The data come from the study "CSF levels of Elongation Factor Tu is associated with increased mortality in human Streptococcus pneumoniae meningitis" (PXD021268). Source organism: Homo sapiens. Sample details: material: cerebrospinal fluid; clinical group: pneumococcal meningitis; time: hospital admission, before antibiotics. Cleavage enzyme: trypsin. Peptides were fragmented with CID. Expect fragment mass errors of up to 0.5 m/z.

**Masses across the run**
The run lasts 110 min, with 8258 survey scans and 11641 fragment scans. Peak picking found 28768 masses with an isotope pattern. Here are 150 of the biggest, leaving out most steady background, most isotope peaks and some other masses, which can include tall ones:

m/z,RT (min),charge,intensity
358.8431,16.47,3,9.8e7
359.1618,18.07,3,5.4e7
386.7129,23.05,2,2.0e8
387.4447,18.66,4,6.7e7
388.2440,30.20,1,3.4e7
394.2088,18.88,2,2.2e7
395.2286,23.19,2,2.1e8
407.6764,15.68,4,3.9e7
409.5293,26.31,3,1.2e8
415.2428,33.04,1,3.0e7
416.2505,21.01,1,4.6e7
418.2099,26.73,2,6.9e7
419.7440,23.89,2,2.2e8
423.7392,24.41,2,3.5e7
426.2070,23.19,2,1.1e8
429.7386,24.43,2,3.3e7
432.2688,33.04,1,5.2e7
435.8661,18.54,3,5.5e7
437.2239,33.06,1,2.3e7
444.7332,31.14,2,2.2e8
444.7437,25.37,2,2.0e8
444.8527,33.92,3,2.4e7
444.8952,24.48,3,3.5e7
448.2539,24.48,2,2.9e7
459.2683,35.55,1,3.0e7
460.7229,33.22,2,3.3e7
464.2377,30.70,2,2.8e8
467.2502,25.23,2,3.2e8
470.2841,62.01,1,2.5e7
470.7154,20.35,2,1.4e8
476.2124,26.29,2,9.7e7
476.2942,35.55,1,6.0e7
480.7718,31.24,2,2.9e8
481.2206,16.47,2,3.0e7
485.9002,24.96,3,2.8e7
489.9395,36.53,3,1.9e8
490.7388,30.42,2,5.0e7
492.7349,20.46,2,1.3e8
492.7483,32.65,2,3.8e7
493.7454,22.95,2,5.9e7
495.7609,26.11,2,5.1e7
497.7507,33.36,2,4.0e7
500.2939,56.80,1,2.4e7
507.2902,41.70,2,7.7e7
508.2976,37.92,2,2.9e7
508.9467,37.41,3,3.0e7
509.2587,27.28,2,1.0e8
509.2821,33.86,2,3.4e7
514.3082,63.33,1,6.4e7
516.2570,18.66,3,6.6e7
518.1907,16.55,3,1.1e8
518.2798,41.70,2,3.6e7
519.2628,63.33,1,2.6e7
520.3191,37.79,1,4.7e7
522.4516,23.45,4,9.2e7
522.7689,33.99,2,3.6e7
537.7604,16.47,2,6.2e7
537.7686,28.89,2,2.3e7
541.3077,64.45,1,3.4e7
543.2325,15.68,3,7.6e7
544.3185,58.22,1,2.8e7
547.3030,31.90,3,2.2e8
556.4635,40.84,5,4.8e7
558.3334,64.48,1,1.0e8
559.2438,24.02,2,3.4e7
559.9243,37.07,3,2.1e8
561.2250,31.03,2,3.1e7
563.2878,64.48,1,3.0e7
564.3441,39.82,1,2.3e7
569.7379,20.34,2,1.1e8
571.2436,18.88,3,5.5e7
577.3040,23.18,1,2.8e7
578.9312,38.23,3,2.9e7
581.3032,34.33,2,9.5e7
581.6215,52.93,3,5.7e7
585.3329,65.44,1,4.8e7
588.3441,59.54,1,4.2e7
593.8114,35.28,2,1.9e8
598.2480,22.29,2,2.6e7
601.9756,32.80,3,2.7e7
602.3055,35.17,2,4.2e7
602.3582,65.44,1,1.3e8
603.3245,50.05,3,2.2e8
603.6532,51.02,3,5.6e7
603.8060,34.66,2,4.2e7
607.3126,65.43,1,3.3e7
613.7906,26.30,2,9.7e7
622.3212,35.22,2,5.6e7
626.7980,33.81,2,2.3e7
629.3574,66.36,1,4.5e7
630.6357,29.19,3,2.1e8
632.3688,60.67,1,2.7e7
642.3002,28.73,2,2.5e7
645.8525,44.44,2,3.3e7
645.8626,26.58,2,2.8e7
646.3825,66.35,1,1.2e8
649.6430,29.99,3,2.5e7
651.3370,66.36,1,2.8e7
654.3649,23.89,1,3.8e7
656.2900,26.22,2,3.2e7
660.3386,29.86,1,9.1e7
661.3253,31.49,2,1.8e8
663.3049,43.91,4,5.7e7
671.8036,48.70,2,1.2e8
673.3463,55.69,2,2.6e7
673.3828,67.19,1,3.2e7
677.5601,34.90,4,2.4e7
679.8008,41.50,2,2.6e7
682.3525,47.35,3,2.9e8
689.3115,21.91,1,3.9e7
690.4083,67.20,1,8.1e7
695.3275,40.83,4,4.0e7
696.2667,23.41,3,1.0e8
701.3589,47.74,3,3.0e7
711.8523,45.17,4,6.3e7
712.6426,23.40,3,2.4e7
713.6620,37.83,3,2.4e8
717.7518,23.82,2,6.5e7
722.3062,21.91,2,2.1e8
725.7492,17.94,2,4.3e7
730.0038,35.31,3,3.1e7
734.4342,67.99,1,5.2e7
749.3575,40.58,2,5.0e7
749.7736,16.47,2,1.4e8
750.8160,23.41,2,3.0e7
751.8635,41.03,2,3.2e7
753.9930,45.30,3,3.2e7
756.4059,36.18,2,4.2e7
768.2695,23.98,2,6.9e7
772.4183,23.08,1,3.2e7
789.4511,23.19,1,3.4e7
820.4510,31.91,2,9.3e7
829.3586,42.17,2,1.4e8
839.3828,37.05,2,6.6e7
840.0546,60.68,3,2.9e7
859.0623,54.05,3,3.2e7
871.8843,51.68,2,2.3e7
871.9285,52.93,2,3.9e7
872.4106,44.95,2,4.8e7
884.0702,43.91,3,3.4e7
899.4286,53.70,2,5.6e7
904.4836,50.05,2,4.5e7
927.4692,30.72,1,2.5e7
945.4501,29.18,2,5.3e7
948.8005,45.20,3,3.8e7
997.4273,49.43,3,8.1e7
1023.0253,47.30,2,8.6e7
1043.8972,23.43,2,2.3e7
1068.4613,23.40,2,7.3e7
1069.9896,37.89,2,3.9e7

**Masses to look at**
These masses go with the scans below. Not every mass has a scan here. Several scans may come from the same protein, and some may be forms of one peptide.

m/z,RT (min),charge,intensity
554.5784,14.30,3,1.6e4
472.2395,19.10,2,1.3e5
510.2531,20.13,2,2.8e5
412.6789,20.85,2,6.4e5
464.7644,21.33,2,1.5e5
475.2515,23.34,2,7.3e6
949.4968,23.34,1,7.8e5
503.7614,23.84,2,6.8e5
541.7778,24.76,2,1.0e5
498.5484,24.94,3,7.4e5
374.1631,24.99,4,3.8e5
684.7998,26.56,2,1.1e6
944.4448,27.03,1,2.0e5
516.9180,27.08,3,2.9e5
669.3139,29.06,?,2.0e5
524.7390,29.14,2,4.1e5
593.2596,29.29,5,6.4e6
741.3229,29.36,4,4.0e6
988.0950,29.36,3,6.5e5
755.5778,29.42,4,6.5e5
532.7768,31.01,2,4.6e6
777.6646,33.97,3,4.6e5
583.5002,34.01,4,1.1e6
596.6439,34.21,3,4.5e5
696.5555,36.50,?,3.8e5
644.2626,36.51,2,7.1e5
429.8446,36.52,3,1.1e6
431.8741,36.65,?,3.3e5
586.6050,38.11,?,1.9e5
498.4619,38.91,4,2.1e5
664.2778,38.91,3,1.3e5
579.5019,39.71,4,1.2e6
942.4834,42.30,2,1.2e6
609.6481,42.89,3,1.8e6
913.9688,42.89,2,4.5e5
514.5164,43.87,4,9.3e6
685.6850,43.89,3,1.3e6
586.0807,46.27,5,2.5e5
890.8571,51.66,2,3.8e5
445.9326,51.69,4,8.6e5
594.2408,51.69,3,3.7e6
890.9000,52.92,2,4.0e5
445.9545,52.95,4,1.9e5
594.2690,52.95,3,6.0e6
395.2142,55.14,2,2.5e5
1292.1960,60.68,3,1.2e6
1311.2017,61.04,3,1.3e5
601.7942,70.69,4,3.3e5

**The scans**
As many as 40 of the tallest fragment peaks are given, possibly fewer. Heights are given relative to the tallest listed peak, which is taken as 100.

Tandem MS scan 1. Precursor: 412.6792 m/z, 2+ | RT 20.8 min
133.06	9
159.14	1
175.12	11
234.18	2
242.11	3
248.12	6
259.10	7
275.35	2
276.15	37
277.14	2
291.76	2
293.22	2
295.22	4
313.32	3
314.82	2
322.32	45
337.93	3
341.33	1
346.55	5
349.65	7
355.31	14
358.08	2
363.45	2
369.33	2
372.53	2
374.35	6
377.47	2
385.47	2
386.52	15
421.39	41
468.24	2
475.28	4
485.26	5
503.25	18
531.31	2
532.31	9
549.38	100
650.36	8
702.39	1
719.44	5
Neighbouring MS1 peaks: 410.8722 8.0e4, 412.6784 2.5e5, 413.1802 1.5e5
Match: SSTDASTR
Confidence: strong, 95%
Other possibilities: none close
Protein: WD repeat-containing protein 25 (WDR25, Q64LD2)
Assignments: y5 549.38, y6 650.36, y7²⁺ 369.33, y5-NH3 532.31, y7-H2O 719.44, a3 248.12, b2 or y1 175.12, b3 or y2 276.15

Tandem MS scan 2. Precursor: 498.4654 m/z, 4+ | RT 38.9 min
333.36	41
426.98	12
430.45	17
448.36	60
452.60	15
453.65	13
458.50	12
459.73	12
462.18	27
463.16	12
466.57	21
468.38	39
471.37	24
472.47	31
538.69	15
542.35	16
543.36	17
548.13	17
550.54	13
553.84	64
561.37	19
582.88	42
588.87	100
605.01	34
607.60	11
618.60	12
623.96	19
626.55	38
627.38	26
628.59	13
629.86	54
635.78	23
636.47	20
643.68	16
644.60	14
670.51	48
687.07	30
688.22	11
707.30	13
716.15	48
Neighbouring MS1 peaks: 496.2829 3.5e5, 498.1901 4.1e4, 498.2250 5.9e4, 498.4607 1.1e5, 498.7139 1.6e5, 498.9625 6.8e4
Match: NLNEKDYELLC[+57.0215]LDGTR plus a calcium ion in place of two protons (+37.947 Da), site not determined
Confidence: strong, 90%
Other possibilities: none close
Protein: Serotransferrin (TF, P02787)
Assignments: y3 333.36, y4 448.36, y5 561.37, y14³⁺ 588.87, y15³⁺ 626.55, b4 471.37, b7²⁺ 458.50, b11²⁺ 716.15, y5-H2O 543.36

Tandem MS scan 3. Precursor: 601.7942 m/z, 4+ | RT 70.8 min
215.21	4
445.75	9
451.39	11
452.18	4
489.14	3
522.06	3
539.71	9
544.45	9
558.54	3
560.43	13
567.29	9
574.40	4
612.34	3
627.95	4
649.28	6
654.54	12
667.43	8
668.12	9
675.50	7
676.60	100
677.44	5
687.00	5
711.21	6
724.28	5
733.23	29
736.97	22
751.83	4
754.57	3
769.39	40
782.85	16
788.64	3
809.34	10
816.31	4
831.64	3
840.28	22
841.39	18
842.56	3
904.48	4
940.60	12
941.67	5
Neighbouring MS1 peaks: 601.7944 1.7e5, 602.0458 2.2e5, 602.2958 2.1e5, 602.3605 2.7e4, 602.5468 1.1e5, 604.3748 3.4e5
Match: VPTADLEDVLPLAEDITNILSK + a calcium ion in place of two protons (+37.947 Da) (site open)
Confidence: weak, 40%
Other possibilities: none close
Protein: Vitamin D-binding protein (GC, P02774), if the peptide is right
Assignments: y5 574.40, y6 675.50, y7 788.64, y11²⁺ 627.95, y12²⁺ 676.60, y13²⁺ 733.23, y14²⁺ 782.85, y15²⁺ 840.28, y16²⁺ 904.48, b9 940.60, b13²⁺ 668.12, b15²⁺ 809.34, b9 13C 941.67

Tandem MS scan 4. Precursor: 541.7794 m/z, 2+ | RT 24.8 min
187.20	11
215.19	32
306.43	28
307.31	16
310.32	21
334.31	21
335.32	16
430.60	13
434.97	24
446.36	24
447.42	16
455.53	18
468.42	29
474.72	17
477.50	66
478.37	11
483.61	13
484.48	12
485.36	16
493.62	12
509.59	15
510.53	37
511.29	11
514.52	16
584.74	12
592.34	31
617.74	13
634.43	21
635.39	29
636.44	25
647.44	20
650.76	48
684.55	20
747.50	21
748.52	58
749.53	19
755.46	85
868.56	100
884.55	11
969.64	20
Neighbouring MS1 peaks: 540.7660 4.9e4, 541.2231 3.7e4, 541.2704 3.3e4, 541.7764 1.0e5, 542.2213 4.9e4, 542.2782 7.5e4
Match: unidentified

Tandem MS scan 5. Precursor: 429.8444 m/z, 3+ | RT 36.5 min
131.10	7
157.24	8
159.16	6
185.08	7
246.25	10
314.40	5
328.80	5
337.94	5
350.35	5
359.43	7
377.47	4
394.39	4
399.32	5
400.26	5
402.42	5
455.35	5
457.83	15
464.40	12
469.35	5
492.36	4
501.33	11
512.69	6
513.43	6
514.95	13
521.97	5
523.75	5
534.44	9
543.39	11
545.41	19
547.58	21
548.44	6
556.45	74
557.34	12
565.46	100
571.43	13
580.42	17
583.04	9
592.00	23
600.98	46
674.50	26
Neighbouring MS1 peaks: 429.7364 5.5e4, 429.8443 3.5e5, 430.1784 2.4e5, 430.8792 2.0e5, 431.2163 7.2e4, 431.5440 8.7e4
Match: SASDLTWDNLK, carrying a calcium ion in place of two protons (+37.947 Da) at an undetermined site
Confidence: strong, 90%
Other possibilities: none close
Protein: Serotransferrin (TF, P02787)
Assignments: y8²⁺ 521.97, y9²⁺ 565.46, y10²⁺ 600.98, b3 246.25, b8²⁺ 457.83, b9²⁺ 514.95, b10²⁺ 571.43, y9-H2O²⁺ 556.45, y10-H2O²⁺ 592.00, a2 131.10

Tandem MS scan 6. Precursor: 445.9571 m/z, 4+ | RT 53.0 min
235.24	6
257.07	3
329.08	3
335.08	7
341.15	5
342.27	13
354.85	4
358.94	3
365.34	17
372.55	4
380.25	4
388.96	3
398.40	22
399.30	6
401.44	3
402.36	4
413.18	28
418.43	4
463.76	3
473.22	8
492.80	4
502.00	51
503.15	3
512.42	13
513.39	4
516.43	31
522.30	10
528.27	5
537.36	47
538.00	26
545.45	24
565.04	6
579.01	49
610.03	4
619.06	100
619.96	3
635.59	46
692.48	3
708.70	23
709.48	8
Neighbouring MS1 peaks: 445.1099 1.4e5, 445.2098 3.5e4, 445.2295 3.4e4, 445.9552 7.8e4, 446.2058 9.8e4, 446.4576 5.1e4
Match: HPYFYAPELLFFAK with a potassium ion in place of a proton (+37.956 Da) (unlocalised)
Confidence: strong, 90%
Other possibilities: none close
Protein: Albumin (ALB, P02768)
Assignments: y3 365.34, y4 512.42, y8²⁺ 502.00, y9²⁺ 537.36, y10²⁺ 619.06, y11²⁺ 692.48, b2 235.24, b3 398.40, b4 545.45, b8²⁺ 522.30, b9²⁺ 579.01, b10²⁺ 635.59, b3 13C 399.30

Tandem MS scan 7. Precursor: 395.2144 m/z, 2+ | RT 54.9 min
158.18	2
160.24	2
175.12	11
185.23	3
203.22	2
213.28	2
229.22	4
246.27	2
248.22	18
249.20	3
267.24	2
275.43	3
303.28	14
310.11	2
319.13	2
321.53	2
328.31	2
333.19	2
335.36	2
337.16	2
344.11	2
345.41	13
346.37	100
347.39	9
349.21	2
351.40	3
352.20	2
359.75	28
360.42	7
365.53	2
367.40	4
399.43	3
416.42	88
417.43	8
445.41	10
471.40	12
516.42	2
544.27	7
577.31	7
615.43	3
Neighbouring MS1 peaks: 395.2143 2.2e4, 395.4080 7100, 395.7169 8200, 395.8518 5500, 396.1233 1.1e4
Match: ALC[+57.0215]AKAR
Confidence: very strong, 99%
Other possibilities: none close
Protein: Serine/threonine-protein phosphatase 4 catalytic subunit (PPP4C, P60510)
Assignments: y1 175.12, y4 445.41, y5²⁺ 303.28, y6²⁺ 359.75, b2 185.23, b3 345.41, b4 416.42, b5 544.27, b6 615.43, y2-NH3 229.22, b4 13C 417.43

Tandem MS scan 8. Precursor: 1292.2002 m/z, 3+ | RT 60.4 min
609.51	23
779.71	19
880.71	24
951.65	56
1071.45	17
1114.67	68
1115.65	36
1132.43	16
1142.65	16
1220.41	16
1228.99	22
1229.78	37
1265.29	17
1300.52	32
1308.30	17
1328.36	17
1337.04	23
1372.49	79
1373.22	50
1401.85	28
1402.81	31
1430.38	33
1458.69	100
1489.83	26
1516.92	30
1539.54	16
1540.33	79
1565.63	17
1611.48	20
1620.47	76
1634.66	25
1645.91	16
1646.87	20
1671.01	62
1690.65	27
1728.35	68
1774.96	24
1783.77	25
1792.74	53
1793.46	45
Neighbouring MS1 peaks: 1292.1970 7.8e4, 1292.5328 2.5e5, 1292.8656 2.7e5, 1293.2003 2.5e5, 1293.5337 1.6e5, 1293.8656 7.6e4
Match: YQEDTC[+57.0215]YGDAGSAFAVHDLEEDTWYATGILSFDK
Confidence: very strong, 99%
Other possibilities: none close
Protein: Haptoglobin (HP, P00738)
Assignments: y5 609.51, y7 779.71, y8 880.71, y9 951.65, y10 1114.67, y12 1401.85, y13 1516.92, y14 1645.91, y15 1774.96, y23²⁺ 1308.30, y24²⁺ 1337.04, y25²⁺ 1372.49, y32²⁺ 1792.74, b9 1132.43, b14 1565.63, b30²⁺ 1690.65, y21-H2O²⁺ 1220.41, y14 13C 1646.87

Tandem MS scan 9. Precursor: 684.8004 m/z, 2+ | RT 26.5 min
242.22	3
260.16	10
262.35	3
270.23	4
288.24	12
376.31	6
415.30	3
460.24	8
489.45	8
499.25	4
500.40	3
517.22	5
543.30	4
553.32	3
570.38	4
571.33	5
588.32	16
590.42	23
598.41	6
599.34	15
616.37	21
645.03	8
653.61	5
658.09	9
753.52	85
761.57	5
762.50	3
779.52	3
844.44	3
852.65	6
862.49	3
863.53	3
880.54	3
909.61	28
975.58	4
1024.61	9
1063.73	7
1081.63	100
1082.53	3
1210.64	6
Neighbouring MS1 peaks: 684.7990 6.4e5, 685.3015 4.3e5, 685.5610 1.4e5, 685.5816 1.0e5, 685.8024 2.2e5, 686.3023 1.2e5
Match: [+57.0215]-TEGDGVYTLNDK
Confidence: weak, 50%
Other possibilities: TE[+57.0215]GDGVYTLNDK (very weak, 25%)
Localization is not certain.
Protein: Haptoglobin (HP, P00738) (or a close relative), if the peptide is right
Assignments for the first candidate: y2 262.35, y3 376.31, y4 489.45, y5 590.42, y6 753.52, y7 852.65, y8 909.61, y9 1024.61, y10 1081.63, y11 1210.64, b2 288.24, b4 460.24, b5 517.22, b6 616.37, b7 779.52, b8 880.54, y10-H2O 1063.73, b2-H2O 270.23, b5-H2O 499.25, b6-H2O 598.41, b6-NH3 599.34, b7-H2O 761.57, b8-H2O 862.49, b9-H2O 975.58, a2 260.16, a6 588.32, y10 13C 1082.53

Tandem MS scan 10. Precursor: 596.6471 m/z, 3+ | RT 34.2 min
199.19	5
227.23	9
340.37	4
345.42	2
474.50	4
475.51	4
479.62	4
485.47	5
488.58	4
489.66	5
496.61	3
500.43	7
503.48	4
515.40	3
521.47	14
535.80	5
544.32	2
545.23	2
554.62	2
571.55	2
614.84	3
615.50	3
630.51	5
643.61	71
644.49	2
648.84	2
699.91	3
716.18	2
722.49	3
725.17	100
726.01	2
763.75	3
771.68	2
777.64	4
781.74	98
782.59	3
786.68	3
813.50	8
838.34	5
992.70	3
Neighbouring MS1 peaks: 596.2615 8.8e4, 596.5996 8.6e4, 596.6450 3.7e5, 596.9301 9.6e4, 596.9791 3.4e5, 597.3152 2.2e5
Match: LLIYD[+57.0215]ASNRATGIPAR
Confidence: weak, 40%
Other possibilities: none close
Protein: Immunoglobulin kappa variable 3D-11 (IGKV3D-11, A0A0A0MRZ8) (or a close relative), if the peptide is right
Assignments: y12²⁺ 643.61, y13²⁺ 725.17, y14²⁺ 781.74, y14³⁺ 521.47, y15²⁺ 838.34, b2 227.23, b3 340.37, b4 503.48, b8²⁺ 474.50, b4-H2O 485.47, a2 199.19

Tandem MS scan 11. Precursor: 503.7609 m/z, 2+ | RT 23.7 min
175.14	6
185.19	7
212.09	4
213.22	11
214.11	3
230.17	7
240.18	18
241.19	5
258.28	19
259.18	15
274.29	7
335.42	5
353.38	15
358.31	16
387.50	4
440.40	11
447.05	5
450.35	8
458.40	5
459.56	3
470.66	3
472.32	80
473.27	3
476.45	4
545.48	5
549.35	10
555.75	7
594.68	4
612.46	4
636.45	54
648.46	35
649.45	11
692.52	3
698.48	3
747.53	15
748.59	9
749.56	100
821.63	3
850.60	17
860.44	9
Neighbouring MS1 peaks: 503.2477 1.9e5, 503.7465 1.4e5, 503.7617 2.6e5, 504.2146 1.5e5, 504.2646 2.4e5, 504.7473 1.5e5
Match: [+57.0215]-VTISVDTSK
Confidence: moderate, 75%
Other possibilities: none close
Protein: Immunoglobulin heavy variable 4-34 (IGHV4-34, P06331) (or a close relative), if the peptide is right
Assignments: y3 335.42, y4 450.35, y5 549.35, y6 636.45, y7 749.56, y8 850.60, b2 258.28, b4 458.40, b8 860.44, b2-H2O 240.18, b3-H2O 353.38, b4-H2O 440.40

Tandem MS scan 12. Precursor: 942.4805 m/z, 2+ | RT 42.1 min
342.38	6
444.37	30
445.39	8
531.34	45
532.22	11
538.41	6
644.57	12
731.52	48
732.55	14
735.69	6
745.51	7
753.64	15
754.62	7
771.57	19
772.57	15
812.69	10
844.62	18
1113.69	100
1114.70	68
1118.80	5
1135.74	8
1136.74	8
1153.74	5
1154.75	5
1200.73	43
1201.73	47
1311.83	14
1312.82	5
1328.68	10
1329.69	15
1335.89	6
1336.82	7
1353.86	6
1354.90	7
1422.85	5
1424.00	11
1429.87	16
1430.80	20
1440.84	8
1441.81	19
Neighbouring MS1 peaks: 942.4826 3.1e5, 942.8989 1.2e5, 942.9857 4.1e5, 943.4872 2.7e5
Match: GVTSVSQIFH[+57.0215]SPDLAIR
Confidence: weak, 40%
Other possibilities: none close
Protein: Plasma protease C1 inhibitor (SERPING1, P05155), if the peptide is right
Assignments: y7 771.57, y11 1353.86, y12 1440.84, b5 444.37, b6 531.34, b8 772.57, b10 1113.69, b11 1200.73, y3-NH3 342.38, y11-H2O 1335.89, y11-NH3 1336.82, y12-H2O 1422.85, b5 13C 445.39, b6 13C 532.22, b10 13C 1114.70

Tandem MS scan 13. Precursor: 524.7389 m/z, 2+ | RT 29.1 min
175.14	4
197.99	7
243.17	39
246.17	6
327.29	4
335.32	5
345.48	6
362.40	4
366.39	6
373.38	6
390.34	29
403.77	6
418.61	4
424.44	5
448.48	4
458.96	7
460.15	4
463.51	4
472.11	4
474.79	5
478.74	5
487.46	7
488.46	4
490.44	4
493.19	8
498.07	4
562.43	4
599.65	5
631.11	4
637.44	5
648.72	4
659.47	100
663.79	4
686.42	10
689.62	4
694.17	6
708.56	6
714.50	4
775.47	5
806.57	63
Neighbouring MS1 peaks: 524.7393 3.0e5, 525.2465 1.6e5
Match: [+57.0215]-GQFPNLC[+57.0215]R
Confidence: moderate, 70%
Other possibilities: none close
Protein: Lactotransferrin (LTF, P02788), if the peptide is right
Assignments: y2 335.32, y3 448.48, y4 562.43, y5 659.47, y6 806.57, b2 243.17, b3 390.34, b4 487.46, b6 714.50, b3-NH3 373.38, a3 362.40, a6 686.42

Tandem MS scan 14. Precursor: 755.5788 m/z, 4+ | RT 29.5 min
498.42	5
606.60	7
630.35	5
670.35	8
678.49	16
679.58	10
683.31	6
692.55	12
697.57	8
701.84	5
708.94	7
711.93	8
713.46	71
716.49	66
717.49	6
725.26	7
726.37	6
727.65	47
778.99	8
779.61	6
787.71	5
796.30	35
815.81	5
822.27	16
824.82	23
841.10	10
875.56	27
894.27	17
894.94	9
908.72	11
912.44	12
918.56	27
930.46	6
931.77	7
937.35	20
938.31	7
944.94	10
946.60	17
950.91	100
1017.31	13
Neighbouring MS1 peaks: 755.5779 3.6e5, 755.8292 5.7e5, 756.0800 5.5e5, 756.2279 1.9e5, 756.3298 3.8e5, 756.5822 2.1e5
Match: no confident match

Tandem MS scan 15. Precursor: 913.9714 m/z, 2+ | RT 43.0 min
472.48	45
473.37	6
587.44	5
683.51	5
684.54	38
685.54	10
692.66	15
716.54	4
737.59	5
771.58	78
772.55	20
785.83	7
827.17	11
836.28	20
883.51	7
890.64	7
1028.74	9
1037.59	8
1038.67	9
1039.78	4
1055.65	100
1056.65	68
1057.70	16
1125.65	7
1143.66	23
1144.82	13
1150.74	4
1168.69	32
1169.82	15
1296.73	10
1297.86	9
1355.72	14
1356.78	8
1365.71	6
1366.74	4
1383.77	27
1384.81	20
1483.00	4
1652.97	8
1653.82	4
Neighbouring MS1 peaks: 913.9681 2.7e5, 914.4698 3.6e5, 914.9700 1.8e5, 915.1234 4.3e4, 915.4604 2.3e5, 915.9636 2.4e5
Match: GVTSVSQIFHSPDLAIR
Confidence: very strong, 99%
Other possibilities: none close
Protein: Plasma protease C1 inhibitor (SERPING1, P05155)
Assignments: y4 472.48, y5 587.44, y6 684.54, y7 771.58, y9 1055.65, y10 1168.69, y11 1296.73, y12 1383.77, y12²⁺ 692.66, y13 1483.00, y14²⁺ 785.83, y15²⁺ 836.28, b8 772.55, b11 1143.66, b13 1355.72, b16 1652.97, y8-H2O 890.64, y9-H2O 1037.59, y10-H2O 1150.74, y12-H2O 1365.71, y12-H2O²⁺ 683.51, b11-H2O 1125.65, b16²⁺ or y15-H2O²⁺ 827.17, b10-H2O or y9-NH3 1038.67, y4 13C 473.37, y6 13C 685.54, b11 13C 1144.82, y10 13C 1169.82, y11 13C 1297.86, b13 13C 1356.78, y12 13C 1384.81, b16 13C 1653.82

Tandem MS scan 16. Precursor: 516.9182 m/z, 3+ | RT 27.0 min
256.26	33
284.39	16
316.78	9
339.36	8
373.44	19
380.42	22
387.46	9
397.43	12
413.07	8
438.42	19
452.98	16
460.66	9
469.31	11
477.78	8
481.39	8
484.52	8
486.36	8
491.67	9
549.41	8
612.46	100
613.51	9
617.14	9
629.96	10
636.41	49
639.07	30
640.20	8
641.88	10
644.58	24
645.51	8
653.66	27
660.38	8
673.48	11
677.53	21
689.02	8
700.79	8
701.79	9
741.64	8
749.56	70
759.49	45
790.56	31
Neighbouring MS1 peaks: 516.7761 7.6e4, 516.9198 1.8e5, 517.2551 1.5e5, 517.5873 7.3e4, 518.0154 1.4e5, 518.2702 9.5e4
Match: [+57.0215]-SKEFQLFSSPHGK
Confidence: weak, 60%
Other possibilities: SK[+57.0215]EFQLFSSPHGK (very weak, 10%)
Localization is not certain.
Protein: Serotransferrin (TF, P02787), if the peptide is right
Assignments for the first candidate: y4 438.42, y6 612.46, y7 759.49, y7²⁺ 380.42, y11²⁺ 639.07, b4 549.41, b5 677.53, b5²⁺ 339.36, b6 790.56, b11²⁺ 673.48, y7-H2O 741.64, b2-NH3 256.26, b5-NH3 660.38, b7²⁺ or y12³⁺ 469.31, y6 13C 613.51

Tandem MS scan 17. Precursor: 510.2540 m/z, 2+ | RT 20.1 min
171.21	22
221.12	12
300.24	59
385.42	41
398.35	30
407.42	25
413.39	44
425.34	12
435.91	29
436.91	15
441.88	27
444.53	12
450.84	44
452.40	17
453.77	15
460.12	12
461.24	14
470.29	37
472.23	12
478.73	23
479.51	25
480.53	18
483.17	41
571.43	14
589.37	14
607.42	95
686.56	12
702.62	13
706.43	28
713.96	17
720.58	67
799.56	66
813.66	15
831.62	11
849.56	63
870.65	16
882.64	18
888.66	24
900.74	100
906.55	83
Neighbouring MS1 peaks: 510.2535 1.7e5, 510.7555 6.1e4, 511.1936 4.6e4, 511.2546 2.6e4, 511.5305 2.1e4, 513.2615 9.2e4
Match: IGEIKEETT
Confidence: very strong, 99%
Other possibilities: none close
Protein: Kininogen-1 (KNG1, P01042)
Assignments: y2 221.12, y5 607.42, y6 720.58, y7 849.56, y7²⁺ 425.34, y8 906.55, y8²⁺ 453.77, b2 171.21, b3 300.24, b4 413.39, b7 799.56, b8²⁺ 450.84, y5-H2O 589.37, b8-H2O 882.64

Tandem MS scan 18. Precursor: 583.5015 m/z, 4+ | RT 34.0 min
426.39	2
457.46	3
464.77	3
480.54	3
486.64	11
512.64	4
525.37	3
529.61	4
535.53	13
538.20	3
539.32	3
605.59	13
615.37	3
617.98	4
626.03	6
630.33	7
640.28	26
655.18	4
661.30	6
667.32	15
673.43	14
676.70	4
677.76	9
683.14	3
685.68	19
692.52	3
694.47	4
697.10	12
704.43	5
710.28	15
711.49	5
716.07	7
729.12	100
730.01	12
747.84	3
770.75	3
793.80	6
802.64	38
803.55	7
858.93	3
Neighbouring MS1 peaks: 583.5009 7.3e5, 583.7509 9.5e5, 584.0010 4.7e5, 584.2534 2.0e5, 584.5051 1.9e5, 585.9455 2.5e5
Match: WQQGN[+0.9840]IFSC[+57.0215]SVM[+15.9949]HEALHNR
Confidence: very weak, 35%
Other possibilities: WQ[+0.9840]QGNIFSC[+57.0215]SVM[+15.9949]HEALHNR (very weak, 25%); WQQ[+0.9840]GNIFSC[+57.0215]SVM[+15.9949]HEALHNR (very weak, 20%); WQQGNIFSC[+57.0215]SVM[+15.9949]HEALHN[+0.9840]R (very weak, 5%)
Localization is not certain.
Protein: Immunoglobulin heavy constant gamma 3 (IGHG3, P01860)
Assignments for the first candidate: y11²⁺ 685.68, y12²⁺ 729.12, y12³⁺ 486.64, y13²⁺ 802.64, y13³⁺ 535.53, y14²⁺ 858.93, b5 615.37, b6-H2O 710.28, y10²⁺ or b10²⁺ 605.59

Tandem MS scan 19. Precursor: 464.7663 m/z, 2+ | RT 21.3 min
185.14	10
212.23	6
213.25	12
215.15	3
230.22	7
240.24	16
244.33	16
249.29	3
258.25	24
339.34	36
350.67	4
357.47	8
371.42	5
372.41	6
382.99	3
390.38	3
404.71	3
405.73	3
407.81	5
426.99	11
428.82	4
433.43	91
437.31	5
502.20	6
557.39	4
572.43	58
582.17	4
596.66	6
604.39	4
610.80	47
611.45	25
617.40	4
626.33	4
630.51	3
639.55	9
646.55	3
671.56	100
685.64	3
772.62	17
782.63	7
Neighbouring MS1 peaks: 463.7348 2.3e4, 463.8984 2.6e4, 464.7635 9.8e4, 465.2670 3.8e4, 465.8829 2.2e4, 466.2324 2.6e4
Match: QDIKSIPK
Confidence: weak, 55%
Other possibilities: DGAKPLSLK (very weak, 15%)
The evidence is split between these peptides.
Protein: Transcription factor 20 (TCF20, Q9UGU0), if the peptide is right
Assignments for the first candidate: y2 or b2 244.33, b3-H2O or y3-H2O 339.34, y5 or b5 572.43

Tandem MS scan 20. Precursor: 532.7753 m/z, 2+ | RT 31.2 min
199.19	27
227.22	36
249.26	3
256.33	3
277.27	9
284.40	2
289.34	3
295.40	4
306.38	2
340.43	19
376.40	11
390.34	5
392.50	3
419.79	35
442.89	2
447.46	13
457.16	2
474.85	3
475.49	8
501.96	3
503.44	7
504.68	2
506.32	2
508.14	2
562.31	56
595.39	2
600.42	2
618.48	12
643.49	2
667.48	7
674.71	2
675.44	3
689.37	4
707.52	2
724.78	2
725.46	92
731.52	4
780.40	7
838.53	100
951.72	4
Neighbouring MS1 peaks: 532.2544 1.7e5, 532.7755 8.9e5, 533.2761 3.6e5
Match: LLIYDASNR
Confidence: very strong, 99%
Other possibilities: none close
Protein: Immunoglobulin kappa variable 3D-11 (IGKV3D-11, A0A0A0MRZ8) (or a close relative)
Assignments: y2 289.34, y3 376.40, y4 447.46, y5 562.31, y6 725.46, y7 838.53, y7²⁺ 419.79, y8 951.72, b2 227.22, b3 340.43, b4 503.44, b5 618.48, b6 689.37, y6-H2O 707.52, b5-H2O 600.42, a2 199.19, a4 475.49

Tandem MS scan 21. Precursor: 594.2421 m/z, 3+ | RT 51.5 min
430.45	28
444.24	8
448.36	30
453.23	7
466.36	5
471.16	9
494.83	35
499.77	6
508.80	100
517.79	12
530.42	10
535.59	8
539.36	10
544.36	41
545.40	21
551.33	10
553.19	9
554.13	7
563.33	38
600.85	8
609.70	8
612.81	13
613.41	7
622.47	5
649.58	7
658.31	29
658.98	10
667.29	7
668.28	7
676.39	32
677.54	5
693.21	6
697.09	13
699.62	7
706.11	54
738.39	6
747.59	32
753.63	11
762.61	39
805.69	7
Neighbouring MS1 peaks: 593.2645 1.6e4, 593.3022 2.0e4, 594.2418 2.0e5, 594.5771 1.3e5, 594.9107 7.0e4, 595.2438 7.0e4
Match: EQLGEFYEALDC[+57.0215]LR and a potassium ion in place of a proton (+37.956 Da), position not fixed by the fragments
Confidence: strong, 90%
Other possibilities: none close
Protein: Alpha-1-acid glycoprotein 1 (ORM1, P02763)
Assignments: y3 448.36, y4 563.33, y5 676.39, y9²⁺ 612.81, y11²⁺ 706.11, y12²⁺ 762.61, b8²⁺ 517.79, b9²⁺ 553.19, y8-H2O²⁺ 530.42, y11-H2O²⁺ 697.09, y12-H2O²⁺ 753.63, b8-H2O²⁺ 508.80, b9-H2O²⁺ 544.36, y8²⁺ or b5-H2O 539.36, b11-H2O²⁺ or y5-H2O 658.31, y6 or b12²⁺ 747.59

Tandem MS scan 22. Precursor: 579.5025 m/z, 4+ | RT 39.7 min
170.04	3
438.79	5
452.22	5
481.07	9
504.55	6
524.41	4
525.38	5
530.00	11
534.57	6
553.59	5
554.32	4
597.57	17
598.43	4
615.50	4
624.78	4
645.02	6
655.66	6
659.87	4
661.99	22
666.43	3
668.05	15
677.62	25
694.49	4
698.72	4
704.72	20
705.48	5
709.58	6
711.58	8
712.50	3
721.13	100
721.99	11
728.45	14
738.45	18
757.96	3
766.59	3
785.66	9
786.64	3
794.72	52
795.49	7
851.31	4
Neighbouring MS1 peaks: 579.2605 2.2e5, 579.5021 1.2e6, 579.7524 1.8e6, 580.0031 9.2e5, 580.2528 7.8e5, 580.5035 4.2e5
Match: WQ[+0.9840]QGNIFSC[+57.0215]SVMHEALHNR
Confidence: very weak, 25%
Other possibilities: WQQGN[+0.9840]IFSC[+57.0215]SVMHEALHNR (very weak, 25%); WQQGNIFSC[+57.0215]SVMHEALHN[+0.9840]R (very weak, 20%); WQQ[+0.9840]GNIFSC[+57.0215]SVMHEALHNR (very weak, 20%)
Localization is not certain.
Protein: Immunoglobulin heavy constant gamma 3 (IGHG3, P01860)
Assignments for the first candidate: y10²⁺ 597.57, y11²⁺ 677.62, y12²⁺ 721.13, y12³⁺ 481.07, y13²⁺ 794.72, y13³⁺ 530.00, b6 728.45, y18-H2O³⁺ or y18-NH3³⁺ 704.72, y13-H2O²⁺ or y13-NH3²⁺ 785.66

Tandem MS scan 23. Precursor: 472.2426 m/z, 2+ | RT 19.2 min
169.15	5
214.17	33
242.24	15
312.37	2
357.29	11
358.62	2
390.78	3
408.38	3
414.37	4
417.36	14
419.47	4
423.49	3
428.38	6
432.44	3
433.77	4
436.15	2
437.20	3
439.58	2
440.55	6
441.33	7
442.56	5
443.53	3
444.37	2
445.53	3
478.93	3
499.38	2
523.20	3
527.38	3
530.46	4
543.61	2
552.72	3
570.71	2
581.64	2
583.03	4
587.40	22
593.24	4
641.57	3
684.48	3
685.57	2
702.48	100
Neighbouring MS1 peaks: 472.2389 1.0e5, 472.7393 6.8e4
Match: [+57.0215]-AIDGINQR
Confidence: very weak, 35%
Other possibilities: none close
Protein: Cathelicidin antimicrobial peptide (CAMP, P49913), if the peptide is right
Assignments: y3 417.36, y4 530.46, y5 587.40, y6 702.48, y7²⁺ 408.38, b2 242.24, b3 357.29, b4 414.37, b5 527.38, b6 641.57, y6-H2O 684.48, a2 214.17, a5 499.38

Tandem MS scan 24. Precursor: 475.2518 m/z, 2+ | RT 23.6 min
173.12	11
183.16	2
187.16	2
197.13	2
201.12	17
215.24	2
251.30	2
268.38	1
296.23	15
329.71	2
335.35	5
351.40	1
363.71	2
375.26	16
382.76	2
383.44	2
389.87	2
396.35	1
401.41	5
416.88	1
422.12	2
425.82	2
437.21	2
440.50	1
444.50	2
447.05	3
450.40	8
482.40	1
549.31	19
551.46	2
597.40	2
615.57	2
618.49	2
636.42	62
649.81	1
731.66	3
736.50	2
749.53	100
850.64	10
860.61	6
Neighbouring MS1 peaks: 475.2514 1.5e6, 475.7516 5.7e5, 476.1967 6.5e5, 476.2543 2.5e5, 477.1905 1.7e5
Match: VTISVDTSK
Confidence: very strong, 99%
Other possibilities: none close
Protein: Immunoglobulin heavy variable 4-34 (IGHV4-34, P06331) (or a close relative)
Assignments: y3 335.35, y4 450.40, y5 549.31, y6 636.42, y7 749.53, y7²⁺ 375.26, y8 850.64, y8²⁺ 425.82, b2 201.12, b4 401.41, y7-H2O 731.66, b2-H2O 183.16, b3-H2O 296.23, a2 173.12

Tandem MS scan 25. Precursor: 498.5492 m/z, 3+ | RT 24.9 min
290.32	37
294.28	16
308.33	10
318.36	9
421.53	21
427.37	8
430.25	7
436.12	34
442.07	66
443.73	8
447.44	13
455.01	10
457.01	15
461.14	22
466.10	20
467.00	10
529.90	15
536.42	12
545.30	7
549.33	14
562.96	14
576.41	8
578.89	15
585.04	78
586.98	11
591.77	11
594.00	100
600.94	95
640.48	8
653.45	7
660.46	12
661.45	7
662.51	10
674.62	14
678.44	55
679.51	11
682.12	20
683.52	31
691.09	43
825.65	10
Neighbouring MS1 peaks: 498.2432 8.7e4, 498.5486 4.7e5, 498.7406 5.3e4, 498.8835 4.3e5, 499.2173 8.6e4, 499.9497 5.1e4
Match: LGHPDTLNQGEFK plus a calcium ion in place of two protons (+37.947 Da), site not determined
Confidence: strong, 90%
Other possibilities: none close
Protein: Protein S100-A9 (S100A9, P06702)
Assignments: y2 294.28, y9²⁺ 545.30, y10²⁺ 594.00, y11²⁺ 662.51, y11³⁺ 442.07, y12²⁺ 691.09, y12³⁺ 461.14, b3 308.33, b8²⁺ 443.73, b11²⁺ 600.94, b12²⁺ 674.62, y11-H2O²⁺ 653.45, b11-H2O²⁺ 591.77, b10²⁺ or y9-H2O²⁺ 536.42

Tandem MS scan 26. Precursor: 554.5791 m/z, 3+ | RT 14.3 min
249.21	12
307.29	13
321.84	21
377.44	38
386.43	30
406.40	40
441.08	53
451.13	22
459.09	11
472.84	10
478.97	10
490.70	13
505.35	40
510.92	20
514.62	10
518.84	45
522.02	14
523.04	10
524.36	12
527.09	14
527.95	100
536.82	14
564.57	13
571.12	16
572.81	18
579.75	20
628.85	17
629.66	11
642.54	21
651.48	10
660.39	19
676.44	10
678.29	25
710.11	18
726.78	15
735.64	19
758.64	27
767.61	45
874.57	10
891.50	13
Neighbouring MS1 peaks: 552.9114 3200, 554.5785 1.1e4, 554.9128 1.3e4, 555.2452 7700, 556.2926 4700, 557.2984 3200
Match: KDVM[+15.9949]QGTDEHVVC[+57.0215]K
Confidence: very strong, 99%
Other possibilities: none close
Protein: Immunoglobulin heavy constant mu (IGHM, P01871)
Assignments: y2 307.29, y3 406.40, y4 505.35, y5 642.54, y5²⁺ 321.84, y6²⁺ 386.43, y11²⁺ 660.39, y12²⁺ 710.11, y13²⁺ 767.61, b8 891.50, b9²⁺ 510.92, b10²⁺ 579.75, b11²⁺ 628.85, b13²⁺ or y13-H2O²⁺ 758.64

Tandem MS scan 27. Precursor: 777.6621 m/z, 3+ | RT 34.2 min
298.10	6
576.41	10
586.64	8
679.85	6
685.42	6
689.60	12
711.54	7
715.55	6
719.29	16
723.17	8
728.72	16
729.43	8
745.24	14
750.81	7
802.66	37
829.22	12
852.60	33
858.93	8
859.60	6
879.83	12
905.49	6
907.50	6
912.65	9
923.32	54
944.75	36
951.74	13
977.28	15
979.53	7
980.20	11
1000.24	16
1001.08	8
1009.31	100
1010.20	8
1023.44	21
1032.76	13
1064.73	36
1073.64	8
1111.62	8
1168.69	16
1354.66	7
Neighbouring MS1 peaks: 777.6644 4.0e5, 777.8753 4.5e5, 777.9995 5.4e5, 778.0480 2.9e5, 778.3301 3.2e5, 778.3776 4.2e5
Match: WQQGN[+0.9840]IFSC[+57.0215]SVM[+15.9949]HEALHNR
Confidence: weak, 50%
Other possibilities: WQQ[+0.9840]GNIFSC[+57.0215]SVM[+15.9949]HEALHNR (very weak, 25%); WQQGNIFSC[+57.0215]SVM[+15.9949]HEALHN[+0.9840]R (very weak, 5%)
Localization is not certain.
Protein: Immunoglobulin heavy constant gamma 3 (IGHG3, P01860), if the peptide is right
Assignments for the first candidate: y8 1023.44, y11²⁺ 685.42, y13²⁺ 802.66, y14²⁺ 858.93, y17²⁺ 1009.31, y15-H2O²⁺ 907.50, b2-NH3 298.10, b12-H2O²⁺ 719.29, b14-H2O²⁺ 852.60, y12²⁺ or b12²⁺ 728.72, y16²⁺ or b16-H2O²⁺ 944.75

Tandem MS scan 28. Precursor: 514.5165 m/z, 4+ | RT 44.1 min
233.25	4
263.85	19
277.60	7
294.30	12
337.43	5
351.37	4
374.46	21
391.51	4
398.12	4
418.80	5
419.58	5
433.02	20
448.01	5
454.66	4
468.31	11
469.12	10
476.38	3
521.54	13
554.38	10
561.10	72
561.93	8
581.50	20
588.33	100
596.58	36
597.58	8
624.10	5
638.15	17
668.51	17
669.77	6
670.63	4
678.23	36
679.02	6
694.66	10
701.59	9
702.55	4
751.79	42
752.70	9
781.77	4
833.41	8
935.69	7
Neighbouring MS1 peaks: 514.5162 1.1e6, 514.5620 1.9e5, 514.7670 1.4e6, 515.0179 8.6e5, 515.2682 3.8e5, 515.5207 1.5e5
Match: RHPYFYAPELLFFAKR
Confidence: very strong, 99%
Other possibilities: none close
Protein: Albumin (ALB, P02768)
Assignments: y3 374.46, y4 521.54, y5 668.51, y6 781.77, y7²⁺ 448.01, y9²⁺ 561.10, y10²⁺ 596.58, y11²⁺ 678.23, y12²⁺ 751.79, y13²⁺ 833.41, y14³⁺ 588.33, b2 294.30, b4 554.38, b5 701.59, b5²⁺ 351.37, b6²⁺ 433.02, b7 935.69, b7²⁺ 468.31, b9²⁺ 581.50, b10²⁺ 638.15, b11²⁺ 694.66, b5 13C 702.55

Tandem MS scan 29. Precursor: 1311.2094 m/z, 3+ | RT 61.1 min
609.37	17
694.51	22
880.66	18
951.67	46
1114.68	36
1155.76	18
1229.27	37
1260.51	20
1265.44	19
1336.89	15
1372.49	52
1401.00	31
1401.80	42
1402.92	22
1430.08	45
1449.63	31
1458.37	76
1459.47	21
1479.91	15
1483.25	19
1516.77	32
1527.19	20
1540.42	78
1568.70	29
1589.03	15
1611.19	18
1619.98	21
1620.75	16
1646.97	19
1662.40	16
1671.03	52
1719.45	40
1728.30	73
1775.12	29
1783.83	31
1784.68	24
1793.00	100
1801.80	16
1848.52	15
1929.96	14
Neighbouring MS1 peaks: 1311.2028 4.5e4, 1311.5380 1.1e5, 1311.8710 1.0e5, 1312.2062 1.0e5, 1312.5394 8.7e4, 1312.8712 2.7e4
Match: [+57.0215]-YQEDTC[+57.0215]YGDAGSAFAVHDLEEDTWYATGILSFDK
Confidence: very weak, 30%
Other possibilities: none close
Protein: Haptoglobin (HP, P00738), if the peptide is right
Assignments: y5 609.37, y8 880.66, y9 951.67, y10 1114.68, y12 1401.80, y13 1516.77, y15 1775.12, y20²⁺ 1155.76, y21²⁺ 1229.27, y24²⁺ 1336.89, y25²⁺ 1372.49, y26²⁺ 1430.08, y27²⁺ 1458.37, y29²⁺ 1619.98, b5 694.51, b10 1260.51, b17 1929.96, b29²⁺ 1662.40, y29-H2O²⁺ or y29-NH3²⁺ 1611.19, y12 13C 1402.92

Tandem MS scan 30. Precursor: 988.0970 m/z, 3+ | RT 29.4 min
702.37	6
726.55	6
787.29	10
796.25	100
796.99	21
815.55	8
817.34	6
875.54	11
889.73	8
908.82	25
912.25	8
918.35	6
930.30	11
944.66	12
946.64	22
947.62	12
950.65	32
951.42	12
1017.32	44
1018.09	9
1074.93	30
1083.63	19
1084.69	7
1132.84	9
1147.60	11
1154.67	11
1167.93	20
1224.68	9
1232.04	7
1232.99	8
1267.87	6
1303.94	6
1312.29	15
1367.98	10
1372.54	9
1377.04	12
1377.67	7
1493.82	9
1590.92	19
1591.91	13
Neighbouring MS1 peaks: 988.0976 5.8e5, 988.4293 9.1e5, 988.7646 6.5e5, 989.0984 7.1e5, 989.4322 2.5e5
Match: LPEC[+57.0215]EADDGC[+57.0215]PKPPEIAHGYVEHSVR
Confidence: very strong, 99%
Other possibilities: none close
Protein: Haptoglobin (HP, P00738)
Assignments: y6 726.55, y7 889.73, y8 946.64, y9 1083.63, y10 1154.67, y11 1267.87, y13 1493.82, y14 1590.92, y14²⁺ 796.25, y16²⁺ 908.82, y18²⁺ 1017.32, y19²⁺ 1074.93, y21²⁺ 1167.93, y22²⁺ 1232.04, y23²⁺ 1312.29, y23³⁺ 875.54, y24²⁺ 1377.04, y24³⁺ 918.35, y25³⁺ 950.65, b7 815.55, b10 1147.60, b12 1372.54, b22²⁺ 1232.99, b8 or b25³⁺ 930.30, y8 13C 947.62, y9 13C 1084.69, y14 13C 1591.91

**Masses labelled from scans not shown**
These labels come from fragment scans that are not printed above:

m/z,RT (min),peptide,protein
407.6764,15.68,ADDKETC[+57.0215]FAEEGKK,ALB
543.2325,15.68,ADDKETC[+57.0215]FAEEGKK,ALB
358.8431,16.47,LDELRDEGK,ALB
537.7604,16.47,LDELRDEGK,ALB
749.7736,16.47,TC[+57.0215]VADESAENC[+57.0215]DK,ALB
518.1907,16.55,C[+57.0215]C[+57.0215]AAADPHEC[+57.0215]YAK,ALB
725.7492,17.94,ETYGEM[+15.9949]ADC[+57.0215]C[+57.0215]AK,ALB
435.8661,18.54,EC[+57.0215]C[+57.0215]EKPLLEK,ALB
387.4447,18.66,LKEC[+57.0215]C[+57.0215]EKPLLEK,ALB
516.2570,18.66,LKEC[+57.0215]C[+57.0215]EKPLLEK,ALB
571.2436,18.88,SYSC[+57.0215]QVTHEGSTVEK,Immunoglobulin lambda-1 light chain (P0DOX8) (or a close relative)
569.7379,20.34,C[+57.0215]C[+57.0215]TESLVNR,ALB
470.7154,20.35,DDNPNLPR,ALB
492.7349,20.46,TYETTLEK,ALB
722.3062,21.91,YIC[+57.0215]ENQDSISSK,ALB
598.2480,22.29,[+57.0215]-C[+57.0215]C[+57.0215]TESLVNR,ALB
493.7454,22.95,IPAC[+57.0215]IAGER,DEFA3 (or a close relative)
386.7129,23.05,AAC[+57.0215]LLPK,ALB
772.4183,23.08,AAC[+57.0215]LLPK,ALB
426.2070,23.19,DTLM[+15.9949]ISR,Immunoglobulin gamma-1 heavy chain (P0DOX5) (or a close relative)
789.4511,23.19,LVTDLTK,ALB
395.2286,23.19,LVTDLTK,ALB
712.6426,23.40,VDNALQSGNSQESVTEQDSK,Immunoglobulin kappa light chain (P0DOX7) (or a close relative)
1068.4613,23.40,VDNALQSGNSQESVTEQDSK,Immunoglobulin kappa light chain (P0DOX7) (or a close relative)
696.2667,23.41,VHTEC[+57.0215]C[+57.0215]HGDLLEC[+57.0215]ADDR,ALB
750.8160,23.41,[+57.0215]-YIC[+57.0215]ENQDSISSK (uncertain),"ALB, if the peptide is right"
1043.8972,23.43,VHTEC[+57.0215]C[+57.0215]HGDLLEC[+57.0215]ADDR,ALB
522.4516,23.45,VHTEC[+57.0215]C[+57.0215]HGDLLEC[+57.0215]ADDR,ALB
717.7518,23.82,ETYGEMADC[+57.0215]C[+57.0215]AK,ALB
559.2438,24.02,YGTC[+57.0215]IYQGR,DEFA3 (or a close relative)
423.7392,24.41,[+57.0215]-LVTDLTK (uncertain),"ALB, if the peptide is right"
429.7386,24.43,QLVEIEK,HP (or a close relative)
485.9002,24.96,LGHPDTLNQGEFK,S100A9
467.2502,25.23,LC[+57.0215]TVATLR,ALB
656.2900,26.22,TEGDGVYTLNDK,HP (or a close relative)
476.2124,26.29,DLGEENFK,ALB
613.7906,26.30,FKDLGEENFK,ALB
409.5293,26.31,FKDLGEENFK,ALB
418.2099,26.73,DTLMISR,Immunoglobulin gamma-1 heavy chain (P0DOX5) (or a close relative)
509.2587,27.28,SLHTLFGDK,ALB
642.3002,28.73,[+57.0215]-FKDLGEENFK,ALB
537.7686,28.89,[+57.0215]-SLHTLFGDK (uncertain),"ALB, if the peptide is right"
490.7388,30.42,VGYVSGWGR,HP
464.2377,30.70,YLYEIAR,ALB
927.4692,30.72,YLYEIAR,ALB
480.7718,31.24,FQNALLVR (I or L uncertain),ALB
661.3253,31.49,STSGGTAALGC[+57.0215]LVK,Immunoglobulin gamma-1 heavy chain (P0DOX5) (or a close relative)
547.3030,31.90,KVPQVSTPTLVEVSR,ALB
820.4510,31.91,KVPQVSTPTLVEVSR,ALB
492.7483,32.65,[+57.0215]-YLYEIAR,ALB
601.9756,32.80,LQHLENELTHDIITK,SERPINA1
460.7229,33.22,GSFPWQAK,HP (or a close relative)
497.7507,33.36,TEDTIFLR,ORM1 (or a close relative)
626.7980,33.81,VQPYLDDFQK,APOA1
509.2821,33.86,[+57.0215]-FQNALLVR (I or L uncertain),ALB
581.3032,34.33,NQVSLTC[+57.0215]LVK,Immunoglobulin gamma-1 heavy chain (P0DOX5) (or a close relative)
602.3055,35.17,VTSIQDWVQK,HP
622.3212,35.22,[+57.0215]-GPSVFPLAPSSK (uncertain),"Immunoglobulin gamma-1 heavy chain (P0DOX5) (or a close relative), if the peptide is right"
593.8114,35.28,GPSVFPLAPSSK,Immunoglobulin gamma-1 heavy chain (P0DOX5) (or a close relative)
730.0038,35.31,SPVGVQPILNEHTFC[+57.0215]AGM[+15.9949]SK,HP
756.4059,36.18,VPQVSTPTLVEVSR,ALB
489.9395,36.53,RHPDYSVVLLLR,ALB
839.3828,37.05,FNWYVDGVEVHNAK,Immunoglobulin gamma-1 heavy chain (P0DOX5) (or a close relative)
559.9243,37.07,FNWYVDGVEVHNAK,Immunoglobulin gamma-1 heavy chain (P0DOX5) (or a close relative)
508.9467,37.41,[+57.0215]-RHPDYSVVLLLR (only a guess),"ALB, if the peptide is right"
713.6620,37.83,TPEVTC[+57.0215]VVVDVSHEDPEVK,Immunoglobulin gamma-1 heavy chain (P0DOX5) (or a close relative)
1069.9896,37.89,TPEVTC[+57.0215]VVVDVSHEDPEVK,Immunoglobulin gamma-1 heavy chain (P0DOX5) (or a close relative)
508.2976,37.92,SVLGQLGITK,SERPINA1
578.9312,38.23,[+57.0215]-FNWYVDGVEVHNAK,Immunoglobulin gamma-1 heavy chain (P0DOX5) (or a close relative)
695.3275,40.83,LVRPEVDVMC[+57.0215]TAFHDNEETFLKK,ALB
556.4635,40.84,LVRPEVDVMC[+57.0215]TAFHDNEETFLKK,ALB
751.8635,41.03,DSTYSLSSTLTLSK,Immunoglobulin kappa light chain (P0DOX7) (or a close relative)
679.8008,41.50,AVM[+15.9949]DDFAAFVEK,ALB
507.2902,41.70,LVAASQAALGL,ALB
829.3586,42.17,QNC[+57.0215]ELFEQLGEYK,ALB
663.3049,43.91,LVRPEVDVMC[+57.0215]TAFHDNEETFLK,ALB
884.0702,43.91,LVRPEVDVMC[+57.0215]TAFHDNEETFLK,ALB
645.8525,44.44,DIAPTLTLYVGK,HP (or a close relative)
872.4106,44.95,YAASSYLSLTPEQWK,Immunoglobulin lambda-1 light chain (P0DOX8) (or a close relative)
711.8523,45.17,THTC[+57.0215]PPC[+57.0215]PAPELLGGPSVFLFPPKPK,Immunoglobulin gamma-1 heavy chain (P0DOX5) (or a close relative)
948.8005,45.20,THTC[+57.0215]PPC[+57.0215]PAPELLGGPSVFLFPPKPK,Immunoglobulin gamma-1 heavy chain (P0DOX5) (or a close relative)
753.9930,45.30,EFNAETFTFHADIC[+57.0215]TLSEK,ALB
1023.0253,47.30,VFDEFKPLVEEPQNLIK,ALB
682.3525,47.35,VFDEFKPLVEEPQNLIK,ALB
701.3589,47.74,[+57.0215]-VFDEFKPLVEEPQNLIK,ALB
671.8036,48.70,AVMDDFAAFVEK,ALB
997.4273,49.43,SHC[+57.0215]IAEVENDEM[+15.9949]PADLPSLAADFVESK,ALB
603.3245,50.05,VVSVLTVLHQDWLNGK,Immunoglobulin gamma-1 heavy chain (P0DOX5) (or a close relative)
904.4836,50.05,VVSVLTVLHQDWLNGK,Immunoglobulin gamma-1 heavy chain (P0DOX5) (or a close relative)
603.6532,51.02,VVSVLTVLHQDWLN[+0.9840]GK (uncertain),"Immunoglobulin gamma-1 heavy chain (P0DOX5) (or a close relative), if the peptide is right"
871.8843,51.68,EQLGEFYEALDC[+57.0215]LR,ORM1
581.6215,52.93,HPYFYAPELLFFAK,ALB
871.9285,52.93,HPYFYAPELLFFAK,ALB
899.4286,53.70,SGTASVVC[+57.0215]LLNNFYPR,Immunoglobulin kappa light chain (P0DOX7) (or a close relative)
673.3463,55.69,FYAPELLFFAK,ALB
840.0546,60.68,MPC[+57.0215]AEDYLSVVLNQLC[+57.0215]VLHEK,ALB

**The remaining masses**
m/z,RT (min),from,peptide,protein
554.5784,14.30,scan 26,KDVM[+15.9949]QGTDEHVVC[+57.0215]K,IGHM
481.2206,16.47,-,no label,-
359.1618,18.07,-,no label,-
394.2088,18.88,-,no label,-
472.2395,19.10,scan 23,[+57.0215]-AIDGINQR (only a guess),"CAMP, if the peptide is right"
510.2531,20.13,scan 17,IGEIKEETT,KNG1
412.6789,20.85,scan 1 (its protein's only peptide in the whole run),SSTDASTR,WDR25 (rests on one peptide)
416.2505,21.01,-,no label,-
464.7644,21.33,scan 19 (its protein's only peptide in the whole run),QDIKSIPK (uncertain),"TCF20, if the peptide is right (rests on one peptide)"
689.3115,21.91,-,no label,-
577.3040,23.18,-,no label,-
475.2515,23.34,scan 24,VTISVDTSK,IGHV4-34 (or a close relative)
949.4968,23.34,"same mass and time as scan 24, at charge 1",VTISVDTSK,IGHV4-34 (or a close relative)
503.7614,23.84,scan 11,[+57.0215]-VTISVDTSK (uncertain),"IGHV4-34 (or a close relative), if the peptide is right"
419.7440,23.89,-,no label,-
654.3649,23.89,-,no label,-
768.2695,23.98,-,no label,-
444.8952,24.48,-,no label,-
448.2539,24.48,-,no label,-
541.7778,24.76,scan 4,no label,-
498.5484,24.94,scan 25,LGHPDTLNQGEFK with a calcium ion in place of two protons (+37.947 Da); the site is not settled,S100A9
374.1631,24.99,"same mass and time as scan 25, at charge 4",LGHPDTLNQGEFK with a calcium ion in place of two protons (+37.947 Da); the site is not settled,S100A9
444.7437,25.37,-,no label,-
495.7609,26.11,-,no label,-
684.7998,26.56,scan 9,[+57.0215]-TEGDGVYTLNDK (only a guess),"HP (or a close relative), if the peptide is right"
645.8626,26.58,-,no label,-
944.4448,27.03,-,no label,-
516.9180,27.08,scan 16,[+57.0215]-SKEFQLFSSPHGK (uncertain),"TF, if the peptide is right"
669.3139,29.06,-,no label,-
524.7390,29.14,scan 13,[+57.0215]-GQFPNLC[+57.0215]R (uncertain),"LTF, if the peptide is right"
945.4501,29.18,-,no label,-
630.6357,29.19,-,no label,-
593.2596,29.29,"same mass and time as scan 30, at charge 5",LPEC[+57.0215]EADDGC[+57.0215]PKPPEIAHGYVEHSVR,HP
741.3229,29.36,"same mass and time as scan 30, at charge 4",LPEC[+57.0215]EADDGC[+57.0215]PKPPEIAHGYVEHSVR,HP
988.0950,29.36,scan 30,LPEC[+57.0215]EADDGC[+57.0215]PKPPEIAHGYVEHSVR,HP
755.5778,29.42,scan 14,no label,-
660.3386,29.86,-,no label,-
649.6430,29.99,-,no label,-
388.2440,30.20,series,"probably an ethoxylated polymer, in a series with steps of C2H4O",-
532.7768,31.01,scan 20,LLIYDASNR,IGKV3D-11 (or a close relative)
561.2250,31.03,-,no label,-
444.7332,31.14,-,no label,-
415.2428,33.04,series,"probably an ethoxylated polymer, in a series with steps of C2H4O",-
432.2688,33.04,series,"probably an ethoxylated polymer, in a series with steps of C2H4O",-
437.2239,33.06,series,"probably an ethoxylated polymer, in a series with steps of C2H4O",-
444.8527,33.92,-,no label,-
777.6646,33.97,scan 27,WQQGN[+0.9840]IFSC[+57.0215]SVM[+15.9949]HEALHNR (only a guess),"IGHG3, if the peptide is right"
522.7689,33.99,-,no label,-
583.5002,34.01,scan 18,WQQGN[+0.9840]IFSC[+57.0215]SVM[+15.9949]HEALHNR (site uncertain),IGHG3
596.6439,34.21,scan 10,LLIYD[+57.0215]ASNRATGIPAR (only a guess),"IGKV3D-11 (or a close relative), if the peptide is right"
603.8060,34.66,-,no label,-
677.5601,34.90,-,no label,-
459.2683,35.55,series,"probably an ethoxylated polymer, in a series with steps of C2H4O",-
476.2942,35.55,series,"probably an ethoxylated polymer, in a series with steps of C2H4O",-
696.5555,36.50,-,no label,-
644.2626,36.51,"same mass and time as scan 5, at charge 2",SASDLTWDNLK with a calcium ion in place of two protons (+37.947 Da); the site is not settled,TF
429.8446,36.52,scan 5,SASDLTWDNLK with a calcium ion in place of two protons (+37.947 Da) (unlocalised),TF
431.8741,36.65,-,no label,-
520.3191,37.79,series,"probably an ethoxylated polymer, in a series with steps of C2H4O",-
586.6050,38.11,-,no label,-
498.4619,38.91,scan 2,"NLNEKDYELLC[+57.0215]LDGTR and a calcium ion in place of two protons (+37.947 Da), position not fixed by the fragments",TF
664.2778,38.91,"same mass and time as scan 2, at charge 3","NLNEKDYELLC[+57.0215]LDGTR and a calcium ion in place of two protons (+37.947 Da), position not fixed by the fragments",TF
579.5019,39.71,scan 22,WQ[+0.9840]QGNIFSC[+57.0215]SVMHEALHNR (site uncertain),IGHG3
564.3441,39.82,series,"probably an ethoxylated polymer, in a series with steps of C2H4O",-
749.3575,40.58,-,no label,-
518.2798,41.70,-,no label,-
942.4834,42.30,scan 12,GVTSVSQIFH[+57.0215]SPDLAIR (only a guess),"SERPING1, if the peptide is right"
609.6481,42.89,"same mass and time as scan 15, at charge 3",GVTSVSQIFHSPDLAIR,SERPING1
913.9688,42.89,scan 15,GVTSVSQIFHSPDLAIR,SERPING1
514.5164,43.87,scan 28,RHPYFYAPELLFFAKR,ALB
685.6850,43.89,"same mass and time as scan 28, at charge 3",RHPYFYAPELLFFAKR,ALB
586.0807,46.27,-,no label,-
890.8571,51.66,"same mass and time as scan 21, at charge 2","EQLGEFYEALDC[+57.0215]LR and a potassium ion in place of a proton (+37.956 Da), position not fixed by the fragments",ORM1
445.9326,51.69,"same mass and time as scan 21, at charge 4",EQLGEFYEALDC[+57.0215]LR with a potassium ion in place of a proton (+37.956 Da); the site is not settled,ORM1
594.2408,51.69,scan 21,EQLGEFYEALDC[+57.0215]LR + a potassium ion in place of a proton (+37.956 Da) (site open),ORM1
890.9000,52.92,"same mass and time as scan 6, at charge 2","HPYFYAPELLFFAK plus a potassium ion in place of a proton (+37.956 Da), site not determined",ALB
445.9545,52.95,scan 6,HPYFYAPELLFFAK + a potassium ion in place of a proton (+37.956 Da) (site open),ALB
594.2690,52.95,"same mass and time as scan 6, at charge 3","HPYFYAPELLFFAK and a potassium ion in place of a proton (+37.956 Da), position not fixed by the fragments",ALB
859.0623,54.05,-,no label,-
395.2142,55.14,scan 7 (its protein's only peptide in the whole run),ALC[+57.0215]AKAR,PPP4C (rests on one peptide)
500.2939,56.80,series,"probably an ethoxylated polymer, in a series with steps of C2H4O",-
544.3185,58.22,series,"probably an ethoxylated polymer, in a series with steps of C2H4O",-
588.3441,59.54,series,"probably an ethoxylated polymer, in a series with steps of C2H4O",-
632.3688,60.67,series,"probably an ethoxylated polymer, in a series with steps of C2H4O",-
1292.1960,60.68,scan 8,YQEDTC[+57.0215]YGDAGSAFAVHDLEEDTWYATGILSFDK,HP
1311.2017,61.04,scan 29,[+57.0215]-YQEDTC[+57.0215]YGDAGSAFAVHDLEEDTWYATGILSFDK (only a guess),"HP, if the peptide is right"
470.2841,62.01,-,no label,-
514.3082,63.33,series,"probably an ethoxylated polymer, in a series with steps of C2H4O",-
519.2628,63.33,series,"probably an ethoxylated polymer, in a series with steps of C2H4O",-
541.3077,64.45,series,"probably an ethoxylated polymer, in a series with steps of C2H4O",-
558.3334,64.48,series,"probably an ethoxylated polymer, in a series with steps of C2H4O",-
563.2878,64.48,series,"probably an ethoxylated polymer, in a series with steps of C2H4O",-
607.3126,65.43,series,"probably an ethoxylated polymer, in a series with steps of C2H4O",-
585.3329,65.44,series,"probably an ethoxylated polymer, in a series with steps of C2H4O",-
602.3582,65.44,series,"probably an ethoxylated polymer, in a series with steps of C2H4O",-
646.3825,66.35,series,"probably an ethoxylated polymer, in a series with steps of C2H4O",-
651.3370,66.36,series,"probably an ethoxylated polymer, in a series with steps of C2H4O",-
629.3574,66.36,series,"probably an ethoxylated polymer, in a series with steps of C2H4O",-
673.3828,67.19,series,"probably an ethoxylated polymer, in a series with steps of C2H4O",-
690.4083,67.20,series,"probably an ethoxylated polymer, in a series with steps of C2H4O",-
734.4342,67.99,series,"probably an ethoxylated polymer, in a series with steps of C2H4O",-
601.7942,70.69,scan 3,"VPTADLEDVLPLAEDITNILSK plus a calcium ion in place of two protons (+37.947 Da), site not determined (only a guess)","GC, if the peptide is right"

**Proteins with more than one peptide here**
- Scans 2 and 5: 2 peptides of Serotransferrin (TF, P02787). These scans cover residues 454-464 and 572-587 of its 698 residues. Scan 16 may belong here too.
- Scans 6 and 28: 2 peptides of Albumin (ALB, P02768). These scans cover residues 169-184 of its 609 residues.
- Scans 8 and 30: 2 peptides of Haptoglobin (HP, P00738). These scans cover residues 83-108 and 346-379 of its 406 residues. Scans 9 and 29 may belong here too.